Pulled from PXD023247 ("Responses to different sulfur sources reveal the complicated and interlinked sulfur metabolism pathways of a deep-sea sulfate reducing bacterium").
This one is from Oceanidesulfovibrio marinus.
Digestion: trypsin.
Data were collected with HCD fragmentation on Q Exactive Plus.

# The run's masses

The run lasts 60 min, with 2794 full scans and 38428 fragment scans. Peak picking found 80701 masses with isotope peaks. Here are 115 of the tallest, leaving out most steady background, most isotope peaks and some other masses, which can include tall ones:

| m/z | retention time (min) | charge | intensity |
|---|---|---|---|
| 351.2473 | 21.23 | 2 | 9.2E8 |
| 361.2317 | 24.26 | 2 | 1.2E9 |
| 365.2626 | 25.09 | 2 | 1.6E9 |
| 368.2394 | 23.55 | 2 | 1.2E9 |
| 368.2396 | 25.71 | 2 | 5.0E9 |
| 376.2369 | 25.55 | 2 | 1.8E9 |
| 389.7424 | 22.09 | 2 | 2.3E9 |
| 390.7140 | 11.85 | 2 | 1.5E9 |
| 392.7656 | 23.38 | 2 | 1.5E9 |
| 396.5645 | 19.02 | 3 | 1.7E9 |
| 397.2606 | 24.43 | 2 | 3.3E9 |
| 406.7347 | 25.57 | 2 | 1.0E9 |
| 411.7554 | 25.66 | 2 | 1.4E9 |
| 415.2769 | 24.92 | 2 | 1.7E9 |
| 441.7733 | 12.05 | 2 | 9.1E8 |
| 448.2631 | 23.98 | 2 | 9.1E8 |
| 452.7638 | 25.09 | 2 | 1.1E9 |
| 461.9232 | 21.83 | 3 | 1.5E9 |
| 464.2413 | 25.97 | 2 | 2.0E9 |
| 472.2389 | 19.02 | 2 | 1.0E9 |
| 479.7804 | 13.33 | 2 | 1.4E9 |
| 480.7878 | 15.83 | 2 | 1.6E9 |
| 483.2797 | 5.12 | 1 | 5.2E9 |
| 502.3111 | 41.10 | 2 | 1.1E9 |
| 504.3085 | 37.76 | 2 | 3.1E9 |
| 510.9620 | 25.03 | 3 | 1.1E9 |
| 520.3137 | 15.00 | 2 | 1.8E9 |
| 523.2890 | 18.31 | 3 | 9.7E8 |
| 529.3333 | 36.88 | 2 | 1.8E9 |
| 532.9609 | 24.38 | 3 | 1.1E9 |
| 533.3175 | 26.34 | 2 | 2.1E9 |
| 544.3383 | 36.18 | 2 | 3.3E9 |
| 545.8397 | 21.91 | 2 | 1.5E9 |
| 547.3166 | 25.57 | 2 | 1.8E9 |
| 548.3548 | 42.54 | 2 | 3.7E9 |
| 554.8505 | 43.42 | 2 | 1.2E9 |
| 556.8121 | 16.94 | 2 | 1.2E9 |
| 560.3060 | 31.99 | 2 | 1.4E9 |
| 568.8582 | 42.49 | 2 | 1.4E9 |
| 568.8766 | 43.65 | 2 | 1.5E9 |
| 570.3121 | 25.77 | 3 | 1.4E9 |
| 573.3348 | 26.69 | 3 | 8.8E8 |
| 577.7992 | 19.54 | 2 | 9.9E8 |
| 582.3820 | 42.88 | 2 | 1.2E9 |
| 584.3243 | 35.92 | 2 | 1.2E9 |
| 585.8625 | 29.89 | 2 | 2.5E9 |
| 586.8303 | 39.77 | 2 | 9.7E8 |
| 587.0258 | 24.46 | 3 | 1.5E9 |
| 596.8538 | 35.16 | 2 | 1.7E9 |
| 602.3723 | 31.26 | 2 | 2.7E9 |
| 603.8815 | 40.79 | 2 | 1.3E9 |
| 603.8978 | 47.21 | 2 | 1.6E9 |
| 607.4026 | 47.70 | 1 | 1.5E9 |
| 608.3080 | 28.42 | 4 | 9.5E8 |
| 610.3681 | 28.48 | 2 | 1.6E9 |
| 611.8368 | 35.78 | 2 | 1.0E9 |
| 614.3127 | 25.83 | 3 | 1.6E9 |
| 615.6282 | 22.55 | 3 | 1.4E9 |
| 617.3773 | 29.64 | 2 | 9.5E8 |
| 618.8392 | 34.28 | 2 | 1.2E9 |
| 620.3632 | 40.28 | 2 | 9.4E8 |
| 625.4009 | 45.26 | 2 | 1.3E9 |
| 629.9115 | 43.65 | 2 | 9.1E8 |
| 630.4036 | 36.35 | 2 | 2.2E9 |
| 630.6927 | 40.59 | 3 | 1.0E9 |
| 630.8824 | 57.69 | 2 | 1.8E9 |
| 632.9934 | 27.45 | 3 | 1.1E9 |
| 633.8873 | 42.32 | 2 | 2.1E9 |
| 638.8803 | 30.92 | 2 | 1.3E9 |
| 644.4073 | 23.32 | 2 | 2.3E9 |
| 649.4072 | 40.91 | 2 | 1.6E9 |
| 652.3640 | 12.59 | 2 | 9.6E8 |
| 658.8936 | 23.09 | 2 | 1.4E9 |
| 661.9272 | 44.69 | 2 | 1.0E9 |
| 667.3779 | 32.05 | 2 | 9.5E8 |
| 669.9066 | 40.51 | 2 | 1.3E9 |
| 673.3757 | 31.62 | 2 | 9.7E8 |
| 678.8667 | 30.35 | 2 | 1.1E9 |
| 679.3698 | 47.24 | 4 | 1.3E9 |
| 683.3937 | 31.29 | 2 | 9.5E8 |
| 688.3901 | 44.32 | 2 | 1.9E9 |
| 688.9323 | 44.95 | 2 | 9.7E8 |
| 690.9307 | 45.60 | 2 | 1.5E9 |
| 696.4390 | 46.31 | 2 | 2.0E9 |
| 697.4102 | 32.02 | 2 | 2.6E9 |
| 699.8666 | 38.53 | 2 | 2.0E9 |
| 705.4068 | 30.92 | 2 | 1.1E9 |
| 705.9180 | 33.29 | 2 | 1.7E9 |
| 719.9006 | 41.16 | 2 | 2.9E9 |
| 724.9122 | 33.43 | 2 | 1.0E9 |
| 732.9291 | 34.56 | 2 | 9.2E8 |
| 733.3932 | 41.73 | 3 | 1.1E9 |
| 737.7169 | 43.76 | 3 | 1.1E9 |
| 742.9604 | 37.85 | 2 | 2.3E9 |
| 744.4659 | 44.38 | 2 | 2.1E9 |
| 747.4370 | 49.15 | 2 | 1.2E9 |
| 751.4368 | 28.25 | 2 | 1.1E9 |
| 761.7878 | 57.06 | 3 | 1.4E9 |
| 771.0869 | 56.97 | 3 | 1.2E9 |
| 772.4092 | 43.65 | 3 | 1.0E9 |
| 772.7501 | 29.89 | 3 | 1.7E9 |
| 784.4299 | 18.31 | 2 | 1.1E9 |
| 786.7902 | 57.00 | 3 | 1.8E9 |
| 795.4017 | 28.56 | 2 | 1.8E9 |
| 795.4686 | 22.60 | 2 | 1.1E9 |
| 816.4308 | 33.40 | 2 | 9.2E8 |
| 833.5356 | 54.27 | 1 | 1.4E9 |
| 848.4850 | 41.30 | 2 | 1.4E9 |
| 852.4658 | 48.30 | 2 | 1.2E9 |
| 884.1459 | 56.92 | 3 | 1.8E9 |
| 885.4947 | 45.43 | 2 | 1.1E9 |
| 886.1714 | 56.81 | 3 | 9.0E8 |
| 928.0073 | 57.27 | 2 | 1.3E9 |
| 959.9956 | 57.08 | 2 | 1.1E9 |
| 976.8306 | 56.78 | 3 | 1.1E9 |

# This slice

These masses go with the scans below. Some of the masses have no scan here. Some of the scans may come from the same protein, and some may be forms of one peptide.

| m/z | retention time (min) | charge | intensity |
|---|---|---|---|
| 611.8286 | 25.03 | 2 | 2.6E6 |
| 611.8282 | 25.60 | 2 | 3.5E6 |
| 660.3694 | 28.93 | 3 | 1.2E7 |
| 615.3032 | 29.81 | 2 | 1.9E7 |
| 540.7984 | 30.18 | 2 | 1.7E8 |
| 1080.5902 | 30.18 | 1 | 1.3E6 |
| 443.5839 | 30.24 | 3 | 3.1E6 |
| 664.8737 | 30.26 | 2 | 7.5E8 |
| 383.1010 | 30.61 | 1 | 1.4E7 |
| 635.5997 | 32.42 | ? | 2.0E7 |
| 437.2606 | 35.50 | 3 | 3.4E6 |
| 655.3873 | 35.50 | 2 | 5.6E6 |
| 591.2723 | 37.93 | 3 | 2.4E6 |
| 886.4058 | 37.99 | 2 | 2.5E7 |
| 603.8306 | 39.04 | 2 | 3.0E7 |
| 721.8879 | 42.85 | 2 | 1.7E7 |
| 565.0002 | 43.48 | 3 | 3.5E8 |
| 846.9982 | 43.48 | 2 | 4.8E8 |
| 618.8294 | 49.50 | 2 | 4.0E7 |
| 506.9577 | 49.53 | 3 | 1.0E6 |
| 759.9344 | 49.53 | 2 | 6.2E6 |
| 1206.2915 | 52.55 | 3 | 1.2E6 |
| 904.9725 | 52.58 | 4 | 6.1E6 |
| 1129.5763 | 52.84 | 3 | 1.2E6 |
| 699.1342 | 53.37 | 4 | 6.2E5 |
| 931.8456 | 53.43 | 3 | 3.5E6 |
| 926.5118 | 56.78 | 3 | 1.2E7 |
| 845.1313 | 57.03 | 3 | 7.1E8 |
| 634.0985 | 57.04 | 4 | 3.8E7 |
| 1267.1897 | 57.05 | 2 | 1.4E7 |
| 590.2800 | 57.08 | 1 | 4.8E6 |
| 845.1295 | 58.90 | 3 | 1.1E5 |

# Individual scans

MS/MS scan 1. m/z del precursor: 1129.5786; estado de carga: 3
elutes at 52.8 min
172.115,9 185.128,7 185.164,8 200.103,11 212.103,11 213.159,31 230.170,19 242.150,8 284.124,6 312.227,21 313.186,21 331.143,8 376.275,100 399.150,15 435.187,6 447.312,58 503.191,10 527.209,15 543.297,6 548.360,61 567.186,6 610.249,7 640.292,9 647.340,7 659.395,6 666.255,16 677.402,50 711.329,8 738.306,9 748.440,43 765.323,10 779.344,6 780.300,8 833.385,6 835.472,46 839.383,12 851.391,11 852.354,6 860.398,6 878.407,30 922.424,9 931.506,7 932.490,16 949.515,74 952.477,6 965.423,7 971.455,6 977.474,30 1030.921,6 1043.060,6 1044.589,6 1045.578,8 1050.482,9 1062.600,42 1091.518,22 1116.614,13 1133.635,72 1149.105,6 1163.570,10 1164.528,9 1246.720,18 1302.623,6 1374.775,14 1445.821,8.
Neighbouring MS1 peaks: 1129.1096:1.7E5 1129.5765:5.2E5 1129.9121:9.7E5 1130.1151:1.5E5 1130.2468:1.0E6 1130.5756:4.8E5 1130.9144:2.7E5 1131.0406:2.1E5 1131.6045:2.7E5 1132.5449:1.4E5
Peak annotations: 376.275 (y1), 447.312 (y2), 548.360 (y3), 677.402 (y4), 748.440 (y5), 835.472 (y6), 949.515 (y7), 1062.600 (y8), 1133.635 (y9), 1246.720 (y10), 1374.775 (y11), 1445.821 (y12), 1043.060 (y18++), 213.159 (b2), 312.227 (b3), 647.340 (b6), 878.407 (b8), 977.474 (b9), 1091.518 (b10), 1302.623 (b12), 659.395 (y4-H2O), 931.506 (y7-H2O), 932.490 (y7-NH3), 1044.589 (y8-H2O), 1045.578 (y8-NH3), 1116.614 (y9-NH3), 860.398 (b8-H2O), 185.164 (a2), 185.128 (LA internal), 200.103 (AQ internal), 212.103 (NP internal), 242.150 (QL internal), 284.124 (PDA internal), 313.186 (QLA internal), 331.143 (C[Carbamidomethyl]AV internal), 399.150 (PDAD internal), 435.187 (VYGD internal), 527.209 (PDADQ internal), 610.249 (PNPDAD internal), 640.292 (PDADQL internal), 230.170 (cleaved tag)
Interpretation: VLVYGDC[Carbamidomethyl]AVNPNPDADQLAQIALNSAETAK[TMT6plex]
Certainty: near certain

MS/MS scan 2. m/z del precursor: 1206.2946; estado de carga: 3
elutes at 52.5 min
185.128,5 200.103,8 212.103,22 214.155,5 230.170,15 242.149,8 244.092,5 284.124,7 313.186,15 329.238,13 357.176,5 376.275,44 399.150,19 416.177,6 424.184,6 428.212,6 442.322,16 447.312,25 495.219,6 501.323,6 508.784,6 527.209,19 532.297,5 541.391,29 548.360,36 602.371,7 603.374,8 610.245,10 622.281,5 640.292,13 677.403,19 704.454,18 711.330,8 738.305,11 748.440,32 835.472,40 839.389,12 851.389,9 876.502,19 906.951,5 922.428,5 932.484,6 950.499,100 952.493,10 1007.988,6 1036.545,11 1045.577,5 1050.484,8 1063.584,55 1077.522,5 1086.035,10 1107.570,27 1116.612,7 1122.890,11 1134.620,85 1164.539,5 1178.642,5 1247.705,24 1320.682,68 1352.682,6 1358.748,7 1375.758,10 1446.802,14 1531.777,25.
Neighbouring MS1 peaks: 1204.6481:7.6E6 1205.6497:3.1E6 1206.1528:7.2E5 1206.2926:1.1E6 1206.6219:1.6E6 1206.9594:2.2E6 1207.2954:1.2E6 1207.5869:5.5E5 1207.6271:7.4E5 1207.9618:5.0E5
Against scan 1, the neutral mass is about 230.15 Da heavier. Recurring here: that scan's y1, y2, y3, y4, y5 and y6.
Peak annotations: 376.275 (y1), 447.312 (y2), 548.360 (y3), 677.403 (y4), 748.440 (y5), 835.472 (y6), 950.499 (y7), 1063.584 (y8), 532.297 (y8++), 1134.620 (y9), 1247.705 (y10), 1375.758 (y11), 1446.802 (y12), 329.238 (b1), 442.322 (b2), 541.391 (b3), 704.454 (b4), 876.502 (b6), 1107.570 (b8), 1320.682 (b10), 1531.777 (b12), 932.484 (y7-H2O), 1045.577 (y8-H2O), 1116.612 (y9-H2O), 1358.748 (y11-NH3), 185.128 (LA internal), 200.103 (AQ internal), 212.103 (NP internal), 214.155 (QL-CO internal), 242.149 (QL internal), 244.092 (DQ internal), 284.124 (PDA internal), 313.186 (QLA internal), 357.176 (DQL internal), 399.150 (PDAD internal), 424.184 (PNPD internal), 428.212 (ADQL internal), 495.219 (PNPDA internal), 527.209 (PDADQ internal), 610.245 (PNPDAD internal), 640.292 (PDADQL internal), 230.170 (cleaved tag)
Interpretation: [TMT6plex]-VLVYGDC[Carbamidomethyl]AVNPNPDADQLAQIALN[Deamidated]SAETAK[TMT6plex]
Certainty: near certain

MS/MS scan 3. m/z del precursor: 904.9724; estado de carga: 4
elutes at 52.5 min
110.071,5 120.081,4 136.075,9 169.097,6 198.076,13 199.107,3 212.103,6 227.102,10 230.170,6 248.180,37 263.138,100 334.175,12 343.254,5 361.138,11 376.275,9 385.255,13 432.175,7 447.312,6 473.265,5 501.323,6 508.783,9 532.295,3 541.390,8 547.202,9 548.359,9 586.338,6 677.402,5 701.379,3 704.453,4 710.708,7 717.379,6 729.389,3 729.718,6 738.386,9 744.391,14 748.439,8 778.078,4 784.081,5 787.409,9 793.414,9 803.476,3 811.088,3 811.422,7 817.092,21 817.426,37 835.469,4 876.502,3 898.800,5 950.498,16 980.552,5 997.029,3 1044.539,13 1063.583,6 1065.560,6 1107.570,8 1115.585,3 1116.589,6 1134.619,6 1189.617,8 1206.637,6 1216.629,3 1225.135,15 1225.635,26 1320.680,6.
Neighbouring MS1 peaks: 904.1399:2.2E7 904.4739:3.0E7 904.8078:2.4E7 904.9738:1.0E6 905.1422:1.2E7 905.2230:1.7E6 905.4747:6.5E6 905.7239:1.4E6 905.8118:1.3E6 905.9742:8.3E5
The same neutral mass as scan 2, in a different charge state and at about the same time. The peaks in common include scan 2's y3, y4, y5, y6, y7, y8, y8++ and y9.
Peak annotations: 376.275 (y1), 447.312 (y2), 548.359 (y3), 677.402 (y4), 748.439 (y5), 835.469 (y6), 950.498 (y7), 1063.583 (y8), 532.295 (y8++), 1134.619 (y9), 541.390 (b3), 704.453 (b4), 876.502 (b6), 1107.570 (b8), 1206.637 (b9), 1320.680 (b10), 136.075 (imm. Y), 230.170 (cleaved tag)
Interpretation: [TMT6plex]-VLVYGDC[Carbamidomethyl]AVNPNPDADQLAQIALN[Deamidated]SAETAK[TMT6plex]
Certainty: near certain

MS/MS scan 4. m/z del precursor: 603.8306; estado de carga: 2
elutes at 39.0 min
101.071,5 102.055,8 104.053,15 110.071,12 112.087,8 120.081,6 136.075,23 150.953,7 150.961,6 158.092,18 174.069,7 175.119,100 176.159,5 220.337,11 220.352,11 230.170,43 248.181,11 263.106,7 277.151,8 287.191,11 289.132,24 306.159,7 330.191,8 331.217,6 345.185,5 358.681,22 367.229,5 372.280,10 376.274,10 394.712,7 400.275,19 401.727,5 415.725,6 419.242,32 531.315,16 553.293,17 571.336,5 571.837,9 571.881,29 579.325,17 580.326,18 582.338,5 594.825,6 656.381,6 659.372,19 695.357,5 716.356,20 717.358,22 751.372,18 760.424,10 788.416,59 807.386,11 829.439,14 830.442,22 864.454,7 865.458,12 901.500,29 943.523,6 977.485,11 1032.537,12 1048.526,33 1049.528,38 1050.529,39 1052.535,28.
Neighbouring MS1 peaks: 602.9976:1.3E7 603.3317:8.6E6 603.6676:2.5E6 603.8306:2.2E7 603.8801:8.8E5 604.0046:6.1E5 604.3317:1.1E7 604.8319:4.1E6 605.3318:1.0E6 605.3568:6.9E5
Peak annotations: 175.119 (y1), 306.159 (y2), 419.242 (y3), 807.386 (y6), 287.191 (b1), 400.275 (b2), 531.315 (b3), 659.372 (b4), 788.416 (b5), 901.500 (b6), 1032.537 (b7), 158.092 (y1-NH3), 289.132 (y2-NH3), 372.280 (a2), 760.424 (a5), 594.825 (parent-H2O++), 101.071 (imm. Q), 102.055 (imm. E), 104.053 (imm. M), 112.087 (imm. R-NH3), 230.170 (cleaved tag)
Interpretation: [TMT6plex]-GIMQEIMR
Certainty: near certain

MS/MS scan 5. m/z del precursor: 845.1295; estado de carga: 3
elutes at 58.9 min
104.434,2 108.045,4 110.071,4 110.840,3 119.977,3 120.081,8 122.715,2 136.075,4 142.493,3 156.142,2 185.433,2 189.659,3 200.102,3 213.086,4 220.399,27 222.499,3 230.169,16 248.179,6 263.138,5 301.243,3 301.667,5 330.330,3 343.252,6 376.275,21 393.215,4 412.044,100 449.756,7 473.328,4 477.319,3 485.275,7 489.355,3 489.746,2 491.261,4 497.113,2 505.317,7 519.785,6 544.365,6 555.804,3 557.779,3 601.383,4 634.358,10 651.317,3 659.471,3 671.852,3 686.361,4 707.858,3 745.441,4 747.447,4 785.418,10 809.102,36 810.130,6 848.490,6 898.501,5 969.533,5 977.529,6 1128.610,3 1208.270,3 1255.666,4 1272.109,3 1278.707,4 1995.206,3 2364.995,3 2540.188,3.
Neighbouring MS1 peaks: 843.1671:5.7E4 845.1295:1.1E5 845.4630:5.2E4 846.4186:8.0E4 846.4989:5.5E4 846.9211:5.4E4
Peak annotations: 376.275 (y1), 505.317 (y2), 634.358 (y3), 747.447 (y4), 848.490 (y5), 977.529 (y6), 1278.707 (y9), 686.361 (b4), 785.418 (b5), 898.501 (b6), 969.533 (b7), 1255.666 (b10), 230.169 (cleaved tag)
Interpretation: [TMT6plex]-TPEEVIASAQSTIETLEEK[TMT6plex]
Certainty: near certain

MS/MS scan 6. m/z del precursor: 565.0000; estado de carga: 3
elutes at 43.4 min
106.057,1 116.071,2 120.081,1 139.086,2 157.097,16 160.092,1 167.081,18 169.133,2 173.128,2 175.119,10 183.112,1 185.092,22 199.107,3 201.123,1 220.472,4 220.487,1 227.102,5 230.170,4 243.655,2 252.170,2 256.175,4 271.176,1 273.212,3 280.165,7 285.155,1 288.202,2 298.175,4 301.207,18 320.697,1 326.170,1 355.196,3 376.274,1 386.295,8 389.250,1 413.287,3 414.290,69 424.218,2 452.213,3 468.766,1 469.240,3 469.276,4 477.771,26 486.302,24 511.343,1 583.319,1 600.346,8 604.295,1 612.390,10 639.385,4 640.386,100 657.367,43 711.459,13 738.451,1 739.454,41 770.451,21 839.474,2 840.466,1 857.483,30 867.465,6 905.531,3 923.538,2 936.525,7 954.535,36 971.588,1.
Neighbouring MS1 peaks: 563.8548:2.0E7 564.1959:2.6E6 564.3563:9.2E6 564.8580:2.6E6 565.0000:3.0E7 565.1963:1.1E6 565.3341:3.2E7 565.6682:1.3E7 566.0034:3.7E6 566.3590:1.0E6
Peak annotations: 175.119 (y1), 288.202 (y2), 389.250 (y3), 486.302 (y4), 243.655 (y4++), 600.346 (y5), 657.367 (y6), 770.451 (y7), 857.483 (y8), 954.535 (y9), 477.771 (y9++), 301.207 (b1), 414.290 (b2), 511.343 (b3), 640.386 (b4), 739.454 (b5), 923.538 (b7), 271.176 (y2-NH3), 469.276 (y4-NH3), 583.319 (y5-NH3), 839.474 (y8-H2O), 936.525 (y9-H2O), 468.766 (y9-H2O++), 905.531 (b7-H2O), 273.212 (a1), 386.295 (a2), 612.390 (a4), 711.459 (a5), 157.097 (PS-CO internal), 167.081 (PS-H2O internal), 173.128 (SL-CO internal), 183.112 (SL-H2O internal), 185.092 (PS internal), 199.107 (PT internal), 201.123 (SL internal), 227.102 (PE internal), 280.165 (PSL-H2O internal), 285.155 (LGN internal), 298.175 (PSL internal), 326.170 (PEV internal), 355.196 (PSLG internal), 469.240 (PSLGN internal), 230.170 (cleaved tag)
Interpretation: [TMT6plex]-AIPEVPSLGNPTIR
Certainty: near certain

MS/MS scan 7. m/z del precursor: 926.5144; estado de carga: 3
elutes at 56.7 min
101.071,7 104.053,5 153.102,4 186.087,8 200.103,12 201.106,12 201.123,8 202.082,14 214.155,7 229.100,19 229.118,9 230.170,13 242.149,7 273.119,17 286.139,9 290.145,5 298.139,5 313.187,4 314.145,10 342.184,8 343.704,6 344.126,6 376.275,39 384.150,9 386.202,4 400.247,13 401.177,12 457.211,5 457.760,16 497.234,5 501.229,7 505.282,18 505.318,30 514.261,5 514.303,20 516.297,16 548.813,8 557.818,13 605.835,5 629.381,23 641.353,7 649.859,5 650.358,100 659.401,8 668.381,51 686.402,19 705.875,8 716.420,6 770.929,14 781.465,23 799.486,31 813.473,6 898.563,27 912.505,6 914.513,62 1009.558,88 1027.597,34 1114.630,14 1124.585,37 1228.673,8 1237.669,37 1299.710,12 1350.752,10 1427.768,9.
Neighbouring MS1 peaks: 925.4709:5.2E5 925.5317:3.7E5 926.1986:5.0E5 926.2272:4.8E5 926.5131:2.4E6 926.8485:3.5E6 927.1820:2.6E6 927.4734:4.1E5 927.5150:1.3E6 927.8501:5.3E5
Peak annotations: 376.275 (y1), 505.318 (y2), 668.381 (y3), 781.465 (y4), 912.505 (y5), 1009.558 (y6), 505.282 (y6++), 1124.585 (y7), 1237.669 (y8), 1350.752 (y9), 516.297 (b3), 629.381 (b4), 686.402 (b5), 799.486 (b6), 914.513 (b7), 1027.597 (b8), 1114.630 (b9), 1228.673 (b10), 1299.710 (b11), 1427.768 (b12), 186.087 (NA internal), 200.103 (AQ internal), 201.106 (PM-CO internal), 201.123 (IS internal), 202.082 (SN internal), 214.155 (QL-CO internal), 229.100 (PM internal), 229.118 (LD internal), 242.149 (QL internal), 273.119 (SNA internal), 286.139 (GLD internal), 313.187 (AQI internal), 314.145 (NAQ internal), 342.184 (PML internal), 344.126 (DPM internal), 386.202 (SQLG internal), 401.177 (SNAQ internal), 457.211 (IDPM internal), 101.071 (imm. Q), 104.053 (imm. M), 230.170 (cleaved tag)
Interpretation: [TMT6plex]-ASQLGLDISNAQIIDPMLYEK[TMT6plex]
Certainty: near certain

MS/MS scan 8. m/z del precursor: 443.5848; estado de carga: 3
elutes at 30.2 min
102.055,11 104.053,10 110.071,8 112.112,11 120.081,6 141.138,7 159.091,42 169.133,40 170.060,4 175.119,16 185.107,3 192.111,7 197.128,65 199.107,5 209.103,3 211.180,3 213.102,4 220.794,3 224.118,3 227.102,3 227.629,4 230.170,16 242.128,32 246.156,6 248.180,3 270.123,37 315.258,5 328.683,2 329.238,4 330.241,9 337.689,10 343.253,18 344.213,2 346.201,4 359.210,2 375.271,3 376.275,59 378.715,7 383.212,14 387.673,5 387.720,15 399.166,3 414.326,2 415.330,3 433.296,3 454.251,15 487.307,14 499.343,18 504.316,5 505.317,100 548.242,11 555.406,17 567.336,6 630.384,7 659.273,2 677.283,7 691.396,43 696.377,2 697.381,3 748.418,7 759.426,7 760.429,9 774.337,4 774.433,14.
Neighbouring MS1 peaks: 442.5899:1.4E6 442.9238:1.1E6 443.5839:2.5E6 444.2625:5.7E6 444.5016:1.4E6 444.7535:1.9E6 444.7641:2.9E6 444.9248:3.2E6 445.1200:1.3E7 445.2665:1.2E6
Peak annotations: 175.119 (y1), 548.242 (y5), 677.283 (y6), 774.337 (y7), 387.673 (y7++), 343.253 (b1), 555.406 (b3), 659.273 (y6-H2O), 315.258 (a1), 414.326 (a2), 102.055 (imm. E), 230.170 (cleaved tag)
Interpretation: [TMT6plex]-IVLPEGNSDR
Certainty: very likely
Probable second peptide in the scan: [TMT6plex]-IVGMELAHAR, 3+, precursor 442.59. Ions: 246.156 (y2), 383.212 (y3), 454.251 (y4), 499.343 (b3), 567.336 (y5), 630.384 (b4), 696.377 (y6), 759.426 (b5)

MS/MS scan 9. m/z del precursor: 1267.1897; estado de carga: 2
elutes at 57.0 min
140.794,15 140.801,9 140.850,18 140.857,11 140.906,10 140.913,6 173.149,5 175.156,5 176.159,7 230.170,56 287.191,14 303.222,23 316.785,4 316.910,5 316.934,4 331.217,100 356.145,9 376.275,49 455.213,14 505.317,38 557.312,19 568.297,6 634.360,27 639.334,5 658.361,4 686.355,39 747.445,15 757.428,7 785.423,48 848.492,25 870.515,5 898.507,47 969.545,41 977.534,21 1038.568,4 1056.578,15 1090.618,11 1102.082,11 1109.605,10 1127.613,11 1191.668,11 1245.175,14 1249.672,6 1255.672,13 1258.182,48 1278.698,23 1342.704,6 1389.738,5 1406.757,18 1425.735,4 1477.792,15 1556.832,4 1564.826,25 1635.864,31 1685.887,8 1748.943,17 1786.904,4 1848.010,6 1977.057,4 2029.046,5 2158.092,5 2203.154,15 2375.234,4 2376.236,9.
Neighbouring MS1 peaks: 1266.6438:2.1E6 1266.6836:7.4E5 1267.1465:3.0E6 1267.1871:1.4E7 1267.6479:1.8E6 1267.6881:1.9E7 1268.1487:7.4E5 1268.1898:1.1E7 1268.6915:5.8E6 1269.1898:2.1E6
The same neutral mass as scan 5, at another charge, but 2 min earlier. Shared peaks include scan 5's b10, y1, y2, y3, y4, y5, y6 and y9.
Peak annotations: 376.275 (y1), 505.317 (y2), 634.360 (y3), 747.445 (y4), 848.492 (y5), 977.534 (y6), 1090.618 (y7), 1191.668 (y8), 1278.698 (y9), 1406.757 (y10), 1477.792 (y11), 1564.826 (y12), 1635.864 (y13), 1748.943 (y14), 1848.010 (y15), 1977.057 (y16), 2203.154 (y18), 1102.082 (y18++), 331.217 (b1), 557.312 (b3), 686.355 (b4), 785.423 (b5), 898.507 (b6), 969.545 (b7), 1056.578 (b8), 1127.613 (b9), 1255.672 (b10), 1342.704 (b11), 1556.832 (b13), 1685.887 (b14), 2029.046 (b17), 2158.092 (b18), 1389.738 (y10-NH3), 1038.568 (b8-H2O), 1109.605 (b9-H2O), 1425.735 (b12-H2O), 303.222 (a1), 658.361 (a4), 757.428 (a5), 870.515 (a6), 1258.182 (parent-H2O++), 356.145 (PEE internal), 455.213 (PEEV internal), 568.297 (PEEVI internal), 639.334 (PEEVIA internal), 230.170 (cleaved tag)
Interpretation: [TMT6plex]-TPEEVIASAQSTIETLEEK[TMT6plex]
Certainty: near certain

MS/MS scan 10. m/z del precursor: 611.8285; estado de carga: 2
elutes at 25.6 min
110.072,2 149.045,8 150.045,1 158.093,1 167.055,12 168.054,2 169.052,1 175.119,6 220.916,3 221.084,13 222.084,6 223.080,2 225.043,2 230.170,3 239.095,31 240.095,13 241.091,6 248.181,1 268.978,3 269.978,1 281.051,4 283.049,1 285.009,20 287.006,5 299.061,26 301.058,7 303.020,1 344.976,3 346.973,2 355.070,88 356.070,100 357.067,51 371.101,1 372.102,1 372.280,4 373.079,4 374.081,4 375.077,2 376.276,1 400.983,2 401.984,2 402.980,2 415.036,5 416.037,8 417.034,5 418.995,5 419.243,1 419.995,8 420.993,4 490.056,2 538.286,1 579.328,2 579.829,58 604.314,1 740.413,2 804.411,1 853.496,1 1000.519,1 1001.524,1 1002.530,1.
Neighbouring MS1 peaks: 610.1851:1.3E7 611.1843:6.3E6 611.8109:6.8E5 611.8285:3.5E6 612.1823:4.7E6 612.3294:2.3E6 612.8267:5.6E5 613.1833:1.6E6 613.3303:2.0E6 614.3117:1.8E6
Peak annotations: none made
Interpretation: unassigned

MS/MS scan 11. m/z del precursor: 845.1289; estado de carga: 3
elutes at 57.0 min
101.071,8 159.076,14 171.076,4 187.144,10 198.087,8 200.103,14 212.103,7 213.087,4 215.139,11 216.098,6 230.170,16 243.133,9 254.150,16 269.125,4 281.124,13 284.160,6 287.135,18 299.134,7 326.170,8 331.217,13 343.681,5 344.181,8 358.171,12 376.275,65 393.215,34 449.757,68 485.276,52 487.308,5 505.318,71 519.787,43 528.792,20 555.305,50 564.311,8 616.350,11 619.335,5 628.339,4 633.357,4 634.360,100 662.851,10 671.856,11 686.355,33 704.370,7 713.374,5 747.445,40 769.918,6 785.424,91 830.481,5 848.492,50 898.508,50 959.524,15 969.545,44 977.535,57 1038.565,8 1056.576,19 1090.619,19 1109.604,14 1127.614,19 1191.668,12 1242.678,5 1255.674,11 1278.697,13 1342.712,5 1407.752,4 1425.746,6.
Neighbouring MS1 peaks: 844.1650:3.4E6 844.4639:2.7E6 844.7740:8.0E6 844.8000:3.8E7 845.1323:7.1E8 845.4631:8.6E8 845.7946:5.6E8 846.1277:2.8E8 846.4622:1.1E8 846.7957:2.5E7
Same neutral mass as scan 9, in a different charge state and at about the same time. Shared peaks include that scan's y2, y3, y4, y5, y6, y7, y8 and y9.
Peak annotations: 376.275 (y1), 505.318 (y2), 634.360 (y3), 747.445 (y4), 848.492 (y5), 977.535 (y6), 1090.619 (y7), 1191.668 (y8), 1278.697 (y9), 331.217 (b1), 686.355 (b4), 785.424 (b5), 898.508 (b6), 969.545 (b7), 1056.576 (b8), 1127.614 (b9), 1255.674 (b10), 1342.712 (b11), 487.308 (y2-H2O), 616.350 (y3-H2O), 830.481 (y5-H2O), 959.524 (y6-H2O), 1038.565 (b8-H2O), 1109.604 (b9-H2O), 1425.746 (b12-H2O), 159.076 (AS internal), 187.144 (TI-CO internal), 198.087 (QS-H2O internal), 200.103 (AQ internal), 215.139 (TI internal), 216.098 (QS internal), 243.133 (IE internal), 269.125 (SAQ-H2O internal), 287.135 (SAQ internal), 326.170 (TIE-H2O internal), 344.181 (TIE internal), 358.171 (ASAQ internal), 101.071 (imm. Q), 230.170 (cleaved tag)
Interpretation: [TMT6plex]-TPEEVIASAQSTIETLEEK[TMT6plex]
Certainty: near certain

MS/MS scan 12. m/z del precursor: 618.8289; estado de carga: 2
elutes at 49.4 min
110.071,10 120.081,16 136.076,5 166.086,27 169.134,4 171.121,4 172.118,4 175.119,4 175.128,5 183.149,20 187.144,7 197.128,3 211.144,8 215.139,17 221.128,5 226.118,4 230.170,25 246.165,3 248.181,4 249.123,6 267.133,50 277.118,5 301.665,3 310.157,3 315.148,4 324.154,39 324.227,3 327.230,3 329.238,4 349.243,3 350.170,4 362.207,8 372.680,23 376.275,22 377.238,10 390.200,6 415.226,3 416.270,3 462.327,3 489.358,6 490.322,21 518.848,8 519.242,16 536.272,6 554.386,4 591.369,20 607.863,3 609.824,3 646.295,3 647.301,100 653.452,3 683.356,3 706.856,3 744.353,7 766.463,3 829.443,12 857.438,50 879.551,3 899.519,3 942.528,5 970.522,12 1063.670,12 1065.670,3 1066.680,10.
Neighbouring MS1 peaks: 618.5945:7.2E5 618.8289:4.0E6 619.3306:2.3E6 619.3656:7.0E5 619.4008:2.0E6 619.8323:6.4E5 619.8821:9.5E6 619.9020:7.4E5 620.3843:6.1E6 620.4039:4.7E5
Peak annotations: 166.086 (y1), 267.133 (y2), 390.200 (b1), 519.242 (b2), 647.301 (b3), 744.353 (b4), 857.438 (b5), 970.522 (b6), 249.123 (y2-H2O), 829.443 (y7-H2O), 362.207 (a1), 942.528 (a6), 609.824 (parent-H2O++), 183.149 (PL-CO internal), 187.144 (LT-CO internal), 197.128 (LT-H2O internal), 211.144 (PL internal), 215.139 (LT internal), 226.118 (QP internal), 324.227 (PLL internal), 120.081 (imm. F), 230.170 (cleaved tag)
Interpretation: [TMT6plex]-C[Carbamidomethyl]EQPLLTF
Certainty: near certain

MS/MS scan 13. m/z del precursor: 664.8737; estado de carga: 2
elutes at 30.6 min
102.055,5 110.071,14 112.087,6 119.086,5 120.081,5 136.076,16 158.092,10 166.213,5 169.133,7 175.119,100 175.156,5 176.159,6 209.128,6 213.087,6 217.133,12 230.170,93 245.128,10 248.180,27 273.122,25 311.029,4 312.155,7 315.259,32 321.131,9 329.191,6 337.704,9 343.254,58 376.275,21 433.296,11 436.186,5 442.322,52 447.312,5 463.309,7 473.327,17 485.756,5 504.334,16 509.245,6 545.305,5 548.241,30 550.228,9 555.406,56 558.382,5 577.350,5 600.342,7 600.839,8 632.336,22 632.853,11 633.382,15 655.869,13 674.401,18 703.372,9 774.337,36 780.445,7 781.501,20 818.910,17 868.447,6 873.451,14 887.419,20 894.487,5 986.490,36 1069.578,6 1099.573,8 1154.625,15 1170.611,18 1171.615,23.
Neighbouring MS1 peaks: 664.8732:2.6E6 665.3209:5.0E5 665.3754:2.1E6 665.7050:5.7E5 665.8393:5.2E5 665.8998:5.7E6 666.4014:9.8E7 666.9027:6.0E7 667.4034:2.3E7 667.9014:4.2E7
Same neutral mass as scan 8, at another charge and at about the same time. The peaks in common include that scan's b1, b3, y1, y5 and y7.
Peak annotations: 175.119 (y1), 548.241 (y5), 774.337 (y7), 887.419 (y8), 986.490 (y9), 343.254 (b1), 442.322 (b2), 555.406 (b3), 781.501 (b5), 1154.625 (b9), 158.092 (y1-NH3), 273.122 (y2-NH3), 315.259 (a1), 655.869 (parent-H2O++), 102.055 (imm. E), 112.087 (imm. R-NH3), 230.170 (cleaved tag)
Interpretation: [TMT6plex]-IVLPEGNSDR
Certainty: near certain

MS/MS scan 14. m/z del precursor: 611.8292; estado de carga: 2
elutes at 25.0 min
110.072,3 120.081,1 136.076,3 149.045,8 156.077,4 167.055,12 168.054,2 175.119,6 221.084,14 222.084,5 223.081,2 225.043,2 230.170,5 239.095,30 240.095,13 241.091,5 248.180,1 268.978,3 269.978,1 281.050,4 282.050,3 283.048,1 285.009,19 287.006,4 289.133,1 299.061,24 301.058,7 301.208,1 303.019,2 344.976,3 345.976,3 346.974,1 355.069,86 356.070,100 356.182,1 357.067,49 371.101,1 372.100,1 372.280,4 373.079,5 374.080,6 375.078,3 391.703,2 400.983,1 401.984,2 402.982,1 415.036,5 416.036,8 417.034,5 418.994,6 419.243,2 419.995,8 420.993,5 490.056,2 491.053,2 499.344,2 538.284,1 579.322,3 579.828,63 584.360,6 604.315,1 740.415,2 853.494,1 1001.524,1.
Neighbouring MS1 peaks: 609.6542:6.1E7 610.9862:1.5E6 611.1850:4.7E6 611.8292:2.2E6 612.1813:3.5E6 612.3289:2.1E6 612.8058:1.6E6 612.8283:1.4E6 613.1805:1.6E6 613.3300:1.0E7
Peak annotations: none made
Interpretation: unknown

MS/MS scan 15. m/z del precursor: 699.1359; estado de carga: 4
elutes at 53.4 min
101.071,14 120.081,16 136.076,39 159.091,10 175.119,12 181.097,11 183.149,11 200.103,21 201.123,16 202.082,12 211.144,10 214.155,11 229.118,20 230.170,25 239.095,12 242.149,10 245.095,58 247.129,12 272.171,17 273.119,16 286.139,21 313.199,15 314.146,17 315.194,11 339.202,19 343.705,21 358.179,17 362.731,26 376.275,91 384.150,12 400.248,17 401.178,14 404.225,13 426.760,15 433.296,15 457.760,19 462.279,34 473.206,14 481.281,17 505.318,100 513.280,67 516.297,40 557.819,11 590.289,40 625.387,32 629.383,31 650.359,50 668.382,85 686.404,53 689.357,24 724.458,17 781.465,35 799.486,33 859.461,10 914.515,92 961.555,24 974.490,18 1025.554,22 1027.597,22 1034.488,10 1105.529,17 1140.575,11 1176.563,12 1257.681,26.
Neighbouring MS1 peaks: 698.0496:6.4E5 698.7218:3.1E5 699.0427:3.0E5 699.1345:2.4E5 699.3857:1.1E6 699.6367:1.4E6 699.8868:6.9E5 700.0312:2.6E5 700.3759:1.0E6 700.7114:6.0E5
Against scan 7, the neutral mass is about 15.99 Da heavier. Shared peaks include that scan's b5, b6, b7, b8, y1, y2, y3 and y4. Moved by the same mass, divided by the ion's charge: scan 7's y6 to 1025.554, y6++ to 513.280, y7 to 1140.575.
Peak annotations: 376.275 (y1), 505.318 (y2), 668.382 (y3), 781.465 (y4), 1025.554 (y6), 513.280 (y6++), 1140.575 (y7), 516.297 (b3), 629.383 (b4), 686.404 (b5), 799.486 (b6), 914.515 (b7), 1027.597 (b8), 961.555 (y6-CH4SO), 481.281 (y6-CH4SO++), 200.103 (AQ internal), 201.123 (IS internal), 202.082 (SN internal), 214.155 (QL-CO internal), 229.118 (LD internal), 242.149 (QL internal), 245.095 (PM[Oxidation] internal), 273.119 (SNA internal), 286.139 (GLD internal), 314.146 (NAQ internal), 358.179 (PM[Oxidation]L internal), 401.178 (SNAQ internal), 473.206 (IDPM[Oxidation] internal), 101.071 (imm. Q), 136.076 (imm. Y), 230.170 (cleaved tag)
Interpretation: [TMT6plex]-ASQLGLDISNAQIIDPM[Oxidation]LYEK[TMT6plex]
Certainty: near certain

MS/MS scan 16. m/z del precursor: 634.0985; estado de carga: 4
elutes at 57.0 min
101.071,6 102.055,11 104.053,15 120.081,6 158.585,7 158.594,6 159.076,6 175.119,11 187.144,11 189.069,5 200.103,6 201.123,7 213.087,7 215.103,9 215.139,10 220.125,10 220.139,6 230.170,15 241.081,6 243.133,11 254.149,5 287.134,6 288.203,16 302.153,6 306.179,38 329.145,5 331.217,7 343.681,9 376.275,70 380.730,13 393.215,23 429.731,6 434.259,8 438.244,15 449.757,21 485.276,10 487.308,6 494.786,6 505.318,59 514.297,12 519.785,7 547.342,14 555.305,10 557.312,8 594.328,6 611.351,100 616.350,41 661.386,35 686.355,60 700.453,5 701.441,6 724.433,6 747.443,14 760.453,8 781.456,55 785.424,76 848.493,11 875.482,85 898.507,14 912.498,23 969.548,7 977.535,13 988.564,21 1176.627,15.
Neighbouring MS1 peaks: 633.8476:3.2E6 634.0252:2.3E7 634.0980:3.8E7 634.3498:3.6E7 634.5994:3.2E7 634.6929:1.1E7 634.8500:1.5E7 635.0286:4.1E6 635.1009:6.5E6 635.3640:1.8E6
The same neutral mass as scan 11, at another charge and at about the same time. Shared peaks include that scan's b5, b6, b7, y1, y2, y4, y5 and y6.
Peak annotations: 376.275 (y1), 505.318 (y2), 747.443 (y4), 848.493 (y5), 977.535 (y6), 331.217 (b1), 557.312 (b3), 686.355 (b4), 785.424 (b5), 898.507 (b6), 969.548 (b7), 487.308 (y2-H2O), 616.350 (y3-H2O), 287.134 (SAQ internal), 101.071 (imm. Q), 102.055 (imm. E), 230.170 (cleaved tag)
Interpretation: [TMT6plex]-TPEEVIASAQSTIETLEEK[TMT6plex]
Certainty: near certain

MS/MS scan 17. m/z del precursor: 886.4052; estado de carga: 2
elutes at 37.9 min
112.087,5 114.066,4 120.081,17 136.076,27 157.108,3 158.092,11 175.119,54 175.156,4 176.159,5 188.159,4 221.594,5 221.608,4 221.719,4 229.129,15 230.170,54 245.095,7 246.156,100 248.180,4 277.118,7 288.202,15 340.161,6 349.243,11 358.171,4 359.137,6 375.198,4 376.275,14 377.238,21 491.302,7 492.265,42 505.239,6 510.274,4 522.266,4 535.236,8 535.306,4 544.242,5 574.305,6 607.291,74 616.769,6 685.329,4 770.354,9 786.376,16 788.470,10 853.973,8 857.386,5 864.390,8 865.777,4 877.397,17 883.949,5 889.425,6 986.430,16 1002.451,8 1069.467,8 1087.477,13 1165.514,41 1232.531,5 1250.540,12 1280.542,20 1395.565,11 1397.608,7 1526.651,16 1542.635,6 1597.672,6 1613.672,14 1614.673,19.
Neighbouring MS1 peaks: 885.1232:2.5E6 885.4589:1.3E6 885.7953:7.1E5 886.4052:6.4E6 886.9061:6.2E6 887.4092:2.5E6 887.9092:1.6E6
Peak annotations: 175.119 (y1), 246.156 (y2), 375.198 (y3), 522.266 (y4), 685.329 (y5), 786.376 (y6), 1002.451 (y8), 1165.514 (y9), 1280.542 (y10), 1395.565 (y11), 377.238 (b1), 492.265 (b2), 607.291 (b3), 770.354 (b4), 857.386 (b5), 986.430 (b6), 1087.477 (b7), 1250.540 (b8), 1397.608 (b9), 1526.651 (b10), 157.108 (y1-H2O), 158.092 (y1-NH3), 229.129 (y2-NH3), 358.171 (y3-NH3), 505.239 (y4-NH3), 1069.467 (b7-H2O), 1232.531 (b8-H2O), 349.243 (a1), 877.397 (parent-H2O++), 277.118 (FE internal), 112.087 (imm. R-NH3), 120.081 (imm. F), 136.076 (imm. Y), 230.170 (cleaved tag)
Interpretation: [TMT6plex]-FDDYSETYFEAR
Certainty: near certain

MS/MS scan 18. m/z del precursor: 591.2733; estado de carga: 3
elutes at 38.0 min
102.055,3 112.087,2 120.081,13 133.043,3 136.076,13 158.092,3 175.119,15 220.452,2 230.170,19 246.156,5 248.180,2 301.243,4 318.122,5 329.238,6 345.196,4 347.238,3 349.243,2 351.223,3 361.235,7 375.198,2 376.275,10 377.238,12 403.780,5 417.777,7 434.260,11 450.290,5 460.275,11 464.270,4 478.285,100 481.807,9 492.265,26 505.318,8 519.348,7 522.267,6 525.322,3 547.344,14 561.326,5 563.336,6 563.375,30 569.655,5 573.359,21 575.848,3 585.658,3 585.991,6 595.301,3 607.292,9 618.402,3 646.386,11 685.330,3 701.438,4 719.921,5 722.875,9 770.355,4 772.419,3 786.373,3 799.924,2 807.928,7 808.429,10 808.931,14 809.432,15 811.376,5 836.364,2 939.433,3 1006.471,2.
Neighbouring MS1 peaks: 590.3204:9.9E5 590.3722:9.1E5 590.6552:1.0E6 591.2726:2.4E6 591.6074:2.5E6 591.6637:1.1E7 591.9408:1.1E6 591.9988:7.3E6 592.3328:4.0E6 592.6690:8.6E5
The same neutral mass as scan 17, in a different charge state and at about the same time. Recurring here: scan 17's b3, b4, y1, y2, y3, y4, y5 and y6.
Peak annotations: 175.119 (y1), 246.156 (y2), 375.198 (y3), 522.267 (y4), 685.330 (y5), 786.373 (y6), 377.238 (b1), 492.265 (b2), 607.292 (b3), 770.355 (b4), 158.092 (y1-NH3), 349.243 (a1), 464.270 (a2), 102.055 (imm. E), 112.087 (imm. R-NH3), 120.081 (imm. F), 136.076 (imm. Y), 230.170 (cleaved tag)
Interpretation: [TMT6plex]-FDDYSETYFEAR
Certainty: near certain

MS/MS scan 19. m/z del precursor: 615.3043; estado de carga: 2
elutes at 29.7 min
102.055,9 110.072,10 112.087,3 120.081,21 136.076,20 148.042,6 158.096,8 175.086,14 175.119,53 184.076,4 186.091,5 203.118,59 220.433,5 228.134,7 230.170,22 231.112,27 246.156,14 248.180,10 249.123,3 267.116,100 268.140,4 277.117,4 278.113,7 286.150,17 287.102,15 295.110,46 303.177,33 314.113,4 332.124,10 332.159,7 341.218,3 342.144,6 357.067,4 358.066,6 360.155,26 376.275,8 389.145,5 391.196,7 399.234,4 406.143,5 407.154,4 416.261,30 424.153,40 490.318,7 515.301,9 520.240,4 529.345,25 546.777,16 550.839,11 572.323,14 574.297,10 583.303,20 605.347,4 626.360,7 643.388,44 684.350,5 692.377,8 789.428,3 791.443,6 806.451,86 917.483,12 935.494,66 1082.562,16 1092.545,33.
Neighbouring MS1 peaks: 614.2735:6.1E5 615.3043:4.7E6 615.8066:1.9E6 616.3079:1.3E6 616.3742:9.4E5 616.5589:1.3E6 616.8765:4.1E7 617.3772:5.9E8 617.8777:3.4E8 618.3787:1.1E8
Peak annotations: 175.119 (y1), 303.177 (y2), 416.261 (y3), 529.345 (y4), 643.388 (y5), 806.451 (y6), 935.494 (y7), 1082.562 (y8), 295.110 (b2), 424.153 (b3), 286.150 (y2-NH3), 399.234 (y3-NH3), 626.360 (y5-NH3), 789.428 (y6-NH3), 917.483 (y7-H2O), 231.112 (b2-CH4SO), 360.155 (b3-CH4SO), 406.143 (b3-H2O), 267.116 (a2), 583.303 (parent-CH4SO++), 228.134 (NL internal), 249.123 (FE-CO internal), 277.117 (FE internal), 278.113 (YN internal), 341.218 (NLI internal), 389.145 (EYN-H2O internal), 391.196 (YNL internal), 407.154 (EYN internal), 520.240 (EYNL internal), 102.055 (imm. E), 112.087 (imm. R-NH3), 120.081 (imm. F), 136.076 (imm. Y)
Interpretation: M[Oxidation]FEYNLIQR
Certainty: near certain

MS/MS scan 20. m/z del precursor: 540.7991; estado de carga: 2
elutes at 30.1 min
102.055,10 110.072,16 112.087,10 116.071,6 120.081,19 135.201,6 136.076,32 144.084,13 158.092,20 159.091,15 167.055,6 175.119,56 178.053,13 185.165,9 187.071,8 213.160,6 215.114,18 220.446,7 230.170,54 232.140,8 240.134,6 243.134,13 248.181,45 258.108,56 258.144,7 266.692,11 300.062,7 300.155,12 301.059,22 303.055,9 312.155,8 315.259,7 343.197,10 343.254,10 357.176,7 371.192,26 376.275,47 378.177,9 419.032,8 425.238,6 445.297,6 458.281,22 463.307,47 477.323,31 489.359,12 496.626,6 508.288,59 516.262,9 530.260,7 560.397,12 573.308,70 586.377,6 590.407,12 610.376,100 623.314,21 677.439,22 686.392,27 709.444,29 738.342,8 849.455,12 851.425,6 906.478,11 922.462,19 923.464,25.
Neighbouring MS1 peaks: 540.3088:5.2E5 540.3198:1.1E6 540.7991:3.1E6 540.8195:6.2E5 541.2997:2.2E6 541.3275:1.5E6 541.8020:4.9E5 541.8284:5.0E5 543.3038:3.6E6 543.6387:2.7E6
Peak annotations: 175.119 (y1), 232.140 (y2), 508.288 (y4), 623.314 (y5), 738.342 (y6), 343.254 (b1), 458.281 (b2), 573.308 (b3), 686.392 (b4), 849.455 (b5), 906.478 (b6), 158.092 (y1-NH3), 215.114 (y2-NH3), 378.177 (y3-NH3), 315.259 (a1), 112.087 (imm. R-NH3), 136.076 (imm. Y), 230.170 (cleaved tag)
Interpretation: [TMT6plex]-LN[Deamidated]DLYGR
Certainty: near certain

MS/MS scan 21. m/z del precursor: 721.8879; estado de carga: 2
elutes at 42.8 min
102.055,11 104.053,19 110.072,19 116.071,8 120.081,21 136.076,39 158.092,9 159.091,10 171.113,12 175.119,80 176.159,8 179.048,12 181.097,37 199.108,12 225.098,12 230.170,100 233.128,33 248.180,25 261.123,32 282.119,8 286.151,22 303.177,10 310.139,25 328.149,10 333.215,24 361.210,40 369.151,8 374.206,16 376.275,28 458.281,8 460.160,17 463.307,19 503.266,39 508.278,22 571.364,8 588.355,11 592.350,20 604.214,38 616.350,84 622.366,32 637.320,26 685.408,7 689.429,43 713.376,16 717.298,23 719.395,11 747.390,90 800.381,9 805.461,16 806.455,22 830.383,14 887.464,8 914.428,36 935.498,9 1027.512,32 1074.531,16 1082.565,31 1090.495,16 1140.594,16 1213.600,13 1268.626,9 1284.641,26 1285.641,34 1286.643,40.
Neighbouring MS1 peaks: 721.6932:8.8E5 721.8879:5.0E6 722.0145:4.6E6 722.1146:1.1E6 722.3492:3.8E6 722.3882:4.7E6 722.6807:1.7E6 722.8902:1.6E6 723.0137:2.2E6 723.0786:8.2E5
Against scan 19, this peptide measures about 213.17 Da heavier. Shared peaks include scan 19's y1, y2, y6, y7 and y8. Moved by the same mass: that scan's b2 to 508.278, b3 to 637.320.
Peak annotations: 175.119 (y1), 303.177 (y2), 806.455 (y6), 935.498 (y7), 1082.565 (y8), 361.210 (b1), 508.278 (b2), 637.320 (b3), 800.381 (b4), 914.428 (b5), 1027.512 (b6), 1140.594 (b7), 158.092 (y1-NH3), 286.151 (y2-NH3), 333.215 (a1), 713.376 (parent-NH3++), 102.055 (imm. E), 104.053 (imm. M), 120.081 (imm. F), 136.076 (imm. Y), 230.170 (cleaved tag)
Interpretation: [TMT6plex]-MFEYNLIQR
Certainty: near certain

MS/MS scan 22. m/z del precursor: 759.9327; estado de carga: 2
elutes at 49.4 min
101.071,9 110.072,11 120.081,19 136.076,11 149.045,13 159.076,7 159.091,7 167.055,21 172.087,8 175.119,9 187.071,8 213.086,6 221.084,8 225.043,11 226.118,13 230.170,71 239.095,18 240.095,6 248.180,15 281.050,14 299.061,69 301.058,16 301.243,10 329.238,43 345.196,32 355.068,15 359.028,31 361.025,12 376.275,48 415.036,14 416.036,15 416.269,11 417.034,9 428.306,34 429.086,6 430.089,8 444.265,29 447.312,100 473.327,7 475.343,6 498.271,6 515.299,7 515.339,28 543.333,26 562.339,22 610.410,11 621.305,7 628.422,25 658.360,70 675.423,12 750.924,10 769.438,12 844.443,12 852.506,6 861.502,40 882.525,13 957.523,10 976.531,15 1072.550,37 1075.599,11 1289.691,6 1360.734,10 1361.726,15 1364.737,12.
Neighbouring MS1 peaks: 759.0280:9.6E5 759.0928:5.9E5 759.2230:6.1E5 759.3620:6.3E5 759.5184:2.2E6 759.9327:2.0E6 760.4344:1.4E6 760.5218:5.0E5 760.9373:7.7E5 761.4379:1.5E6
Peak annotations: 376.275 (y1), 447.312 (y2), 562.339 (y3), 675.423 (y4), 861.502 (y5), 976.531 (y6), 1075.599 (y7), 345.196 (b1), 444.265 (b2), 543.333 (b3), 658.360 (b4), 844.443 (b5), 957.523 (b6), 1072.550 (b7), 416.269 (a2), 515.339 (a3), 750.924 (parent-H2O++), 159.076 (DA-CO internal), 187.071 (DA internal), 159.091 (imm. W), 230.170 (cleaved tag)
Interpretation: [TMT6plex]-DVVN[Deamidated]WLDAK[TMT6plex]
Certainty: near certain

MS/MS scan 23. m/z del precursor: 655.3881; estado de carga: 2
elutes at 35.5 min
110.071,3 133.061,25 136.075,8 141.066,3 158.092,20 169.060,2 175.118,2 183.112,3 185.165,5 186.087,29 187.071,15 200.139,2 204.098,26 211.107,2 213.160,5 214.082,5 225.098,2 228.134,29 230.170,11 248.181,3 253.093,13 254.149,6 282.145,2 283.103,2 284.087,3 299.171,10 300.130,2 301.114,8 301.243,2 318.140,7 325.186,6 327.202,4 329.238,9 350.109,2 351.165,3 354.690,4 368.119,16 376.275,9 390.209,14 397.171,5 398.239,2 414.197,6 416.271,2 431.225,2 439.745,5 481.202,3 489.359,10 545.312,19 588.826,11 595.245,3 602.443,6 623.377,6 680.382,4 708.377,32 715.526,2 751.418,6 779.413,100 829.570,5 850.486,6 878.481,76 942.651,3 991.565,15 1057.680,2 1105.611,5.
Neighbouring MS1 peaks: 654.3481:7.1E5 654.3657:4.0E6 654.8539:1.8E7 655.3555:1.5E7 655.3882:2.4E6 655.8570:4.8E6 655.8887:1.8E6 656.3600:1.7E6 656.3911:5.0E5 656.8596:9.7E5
Peak annotations: 376.275 (y1), 489.359 (y2), 602.443 (y3), 715.526 (y4), 829.570 (y5), 942.651 (y6), 1057.680 (y7), 253.093 (b2), 368.119 (b3), 481.202 (b4), 595.245 (b5), 350.109 (b3-H2O), 225.098 (a2), 110.071 (imm. H), 230.170 (cleaved tag)
Interpretation: DHDINLILK[TMT6plex]
Certainty: very likely

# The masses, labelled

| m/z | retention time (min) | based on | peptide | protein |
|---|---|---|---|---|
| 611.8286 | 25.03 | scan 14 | unknown | - |
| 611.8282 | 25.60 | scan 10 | unknown | - |
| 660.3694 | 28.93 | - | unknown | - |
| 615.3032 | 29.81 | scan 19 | M[Oxidation]FEYNLIQR | Phosphate acetyltransferase (A0ABX6NIH9) |
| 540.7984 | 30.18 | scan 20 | [TMT6plex]-LN[Deamidated]DLYGR | Phosphate acetyltransferase (A0ABX6NIH9) |
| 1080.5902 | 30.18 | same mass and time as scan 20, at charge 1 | [TMT6plex]-LN[Deamidated]DLYGR | Phosphate acetyltransferase (A0ABX6NIH9) |
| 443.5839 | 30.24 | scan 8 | [TMT6plex]-IVLPEGNSDR | Phosphate acetyltransferase (A0ABX6NIH9) |
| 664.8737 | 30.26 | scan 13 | [TMT6plex]-IVLPEGNSDR | Phosphate acetyltransferase (A0ABX6NIH9) |
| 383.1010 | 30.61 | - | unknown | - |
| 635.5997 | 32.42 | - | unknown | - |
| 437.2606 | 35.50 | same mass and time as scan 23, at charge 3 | DHDINLILK[TMT6plex] | Phosphate acetyltransferase (A0ABX6NIH9) |
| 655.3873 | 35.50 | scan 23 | DHDINLILK[TMT6plex] | Phosphate acetyltransferase (A0ABX6NIH9) |
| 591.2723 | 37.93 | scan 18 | [TMT6plex]-FDDYSETYFEAR | Phosphate acetyltransferase (A0ABX6NIH9) |
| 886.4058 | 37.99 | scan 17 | [TMT6plex]-FDDYSETYFEAR | Phosphate acetyltransferase (A0ABX6NIH9) |
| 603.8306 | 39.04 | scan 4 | [TMT6plex]-GIMQEIMR | Phosphate acetyltransferase (A0ABX6NIH9) |
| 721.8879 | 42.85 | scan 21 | [TMT6plex]-MFEYNLIQR | Phosphate acetyltransferase (A0ABX6NIH9) |
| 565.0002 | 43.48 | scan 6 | [TMT6plex]-AIPEVPSLGNPTIR | Phosphate acetyltransferase (A0ABX6NIH9) |
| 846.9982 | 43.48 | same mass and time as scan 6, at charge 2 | [TMT6plex]-AIPEVPSLGNPTIR | Phosphate acetyltransferase (A0ABX6NIH9) |
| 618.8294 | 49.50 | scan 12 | [TMT6plex]-C[Carbamidomethyl]EQPLLTF | Phosphate acetyltransferase (A0ABX6NIH9) |
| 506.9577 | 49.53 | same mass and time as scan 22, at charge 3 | [TMT6plex]-DVVN[Deamidated]WLDAK[TMT6plex] | Phosphate acetyltransferase (A0ABX6NIH9) |
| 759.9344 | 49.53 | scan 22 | [TMT6plex]-DVVN[Deamidated]WLDAK[TMT6plex] | Phosphate acetyltransferase (A0ABX6NIH9) |
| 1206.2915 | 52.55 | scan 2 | [TMT6plex]-VLVYGDC[Carbamidomethyl]AVNPNPDADQLAQIALN[Deamidated]SAETAK[TMT6plex] | Phosphate acetyltransferase (A0ABX6NIH9) |
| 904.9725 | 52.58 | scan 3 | [TMT6plex]-VLVYGDC[Carbamidomethyl]AVNPNPDADQLAQIALN[Deamidated]SAETAK[TMT6plex] | Phosphate acetyltransferase (A0ABX6NIH9) |
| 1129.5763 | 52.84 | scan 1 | VLVYGDC[Carbamidomethyl]AVNPNPDADQLAQIALNSAETAK[TMT6plex] | Phosphate acetyltransferase (A0ABX6NIH9) |
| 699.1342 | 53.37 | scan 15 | [TMT6plex]-ASQLGLDISNAQIIDPM[Oxidation]LYEK[TMT6plex] | Phosphate acetyltransferase (A0ABX6NIH9) |
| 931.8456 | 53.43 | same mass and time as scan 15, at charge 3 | [TMT6plex]-ASQLGLDISNAQIIDPM[Oxidation]LYEK[TMT6plex] | Phosphate acetyltransferase (A0ABX6NIH9) |
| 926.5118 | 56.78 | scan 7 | [TMT6plex]-ASQLGLDISNAQIIDPMLYEK[TMT6plex] | Phosphate acetyltransferase (A0ABX6NIH9) |
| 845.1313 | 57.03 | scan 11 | [TMT6plex]-TPEEVIASAQSTIETLEEK[TMT6plex] | Phosphate acetyltransferase (A0ABX6NIH9) |
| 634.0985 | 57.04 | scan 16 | [TMT6plex]-TPEEVIASAQSTIETLEEK[TMT6plex] | Phosphate acetyltransferase (A0ABX6NIH9) |
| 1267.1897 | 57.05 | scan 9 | [TMT6plex]-TPEEVIASAQSTIETLEEK[TMT6plex] | Phosphate acetyltransferase (A0ABX6NIH9) |
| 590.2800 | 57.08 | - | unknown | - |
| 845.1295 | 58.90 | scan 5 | [TMT6plex]-TPEEVIASAQSTIETLEEK[TMT6plex] | Phosphate acetyltransferase (A0ABX6NIH9) |

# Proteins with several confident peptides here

- Scans 1, 2, 3, 4, 5, 6, 7, 8, 9, 11, 12, 13, 15, 16, 17, 18, 19, 20, 21, 22 and 23: 12 peptides of Phosphate acetyltransferase (E8L03_10970, A0ABX6NIH9). These scans cover residues 22-29, 52-60, 149-167, 197-227, 330-336, 377-385, 393-402, 431-463 and 536-565 of its 704 residues.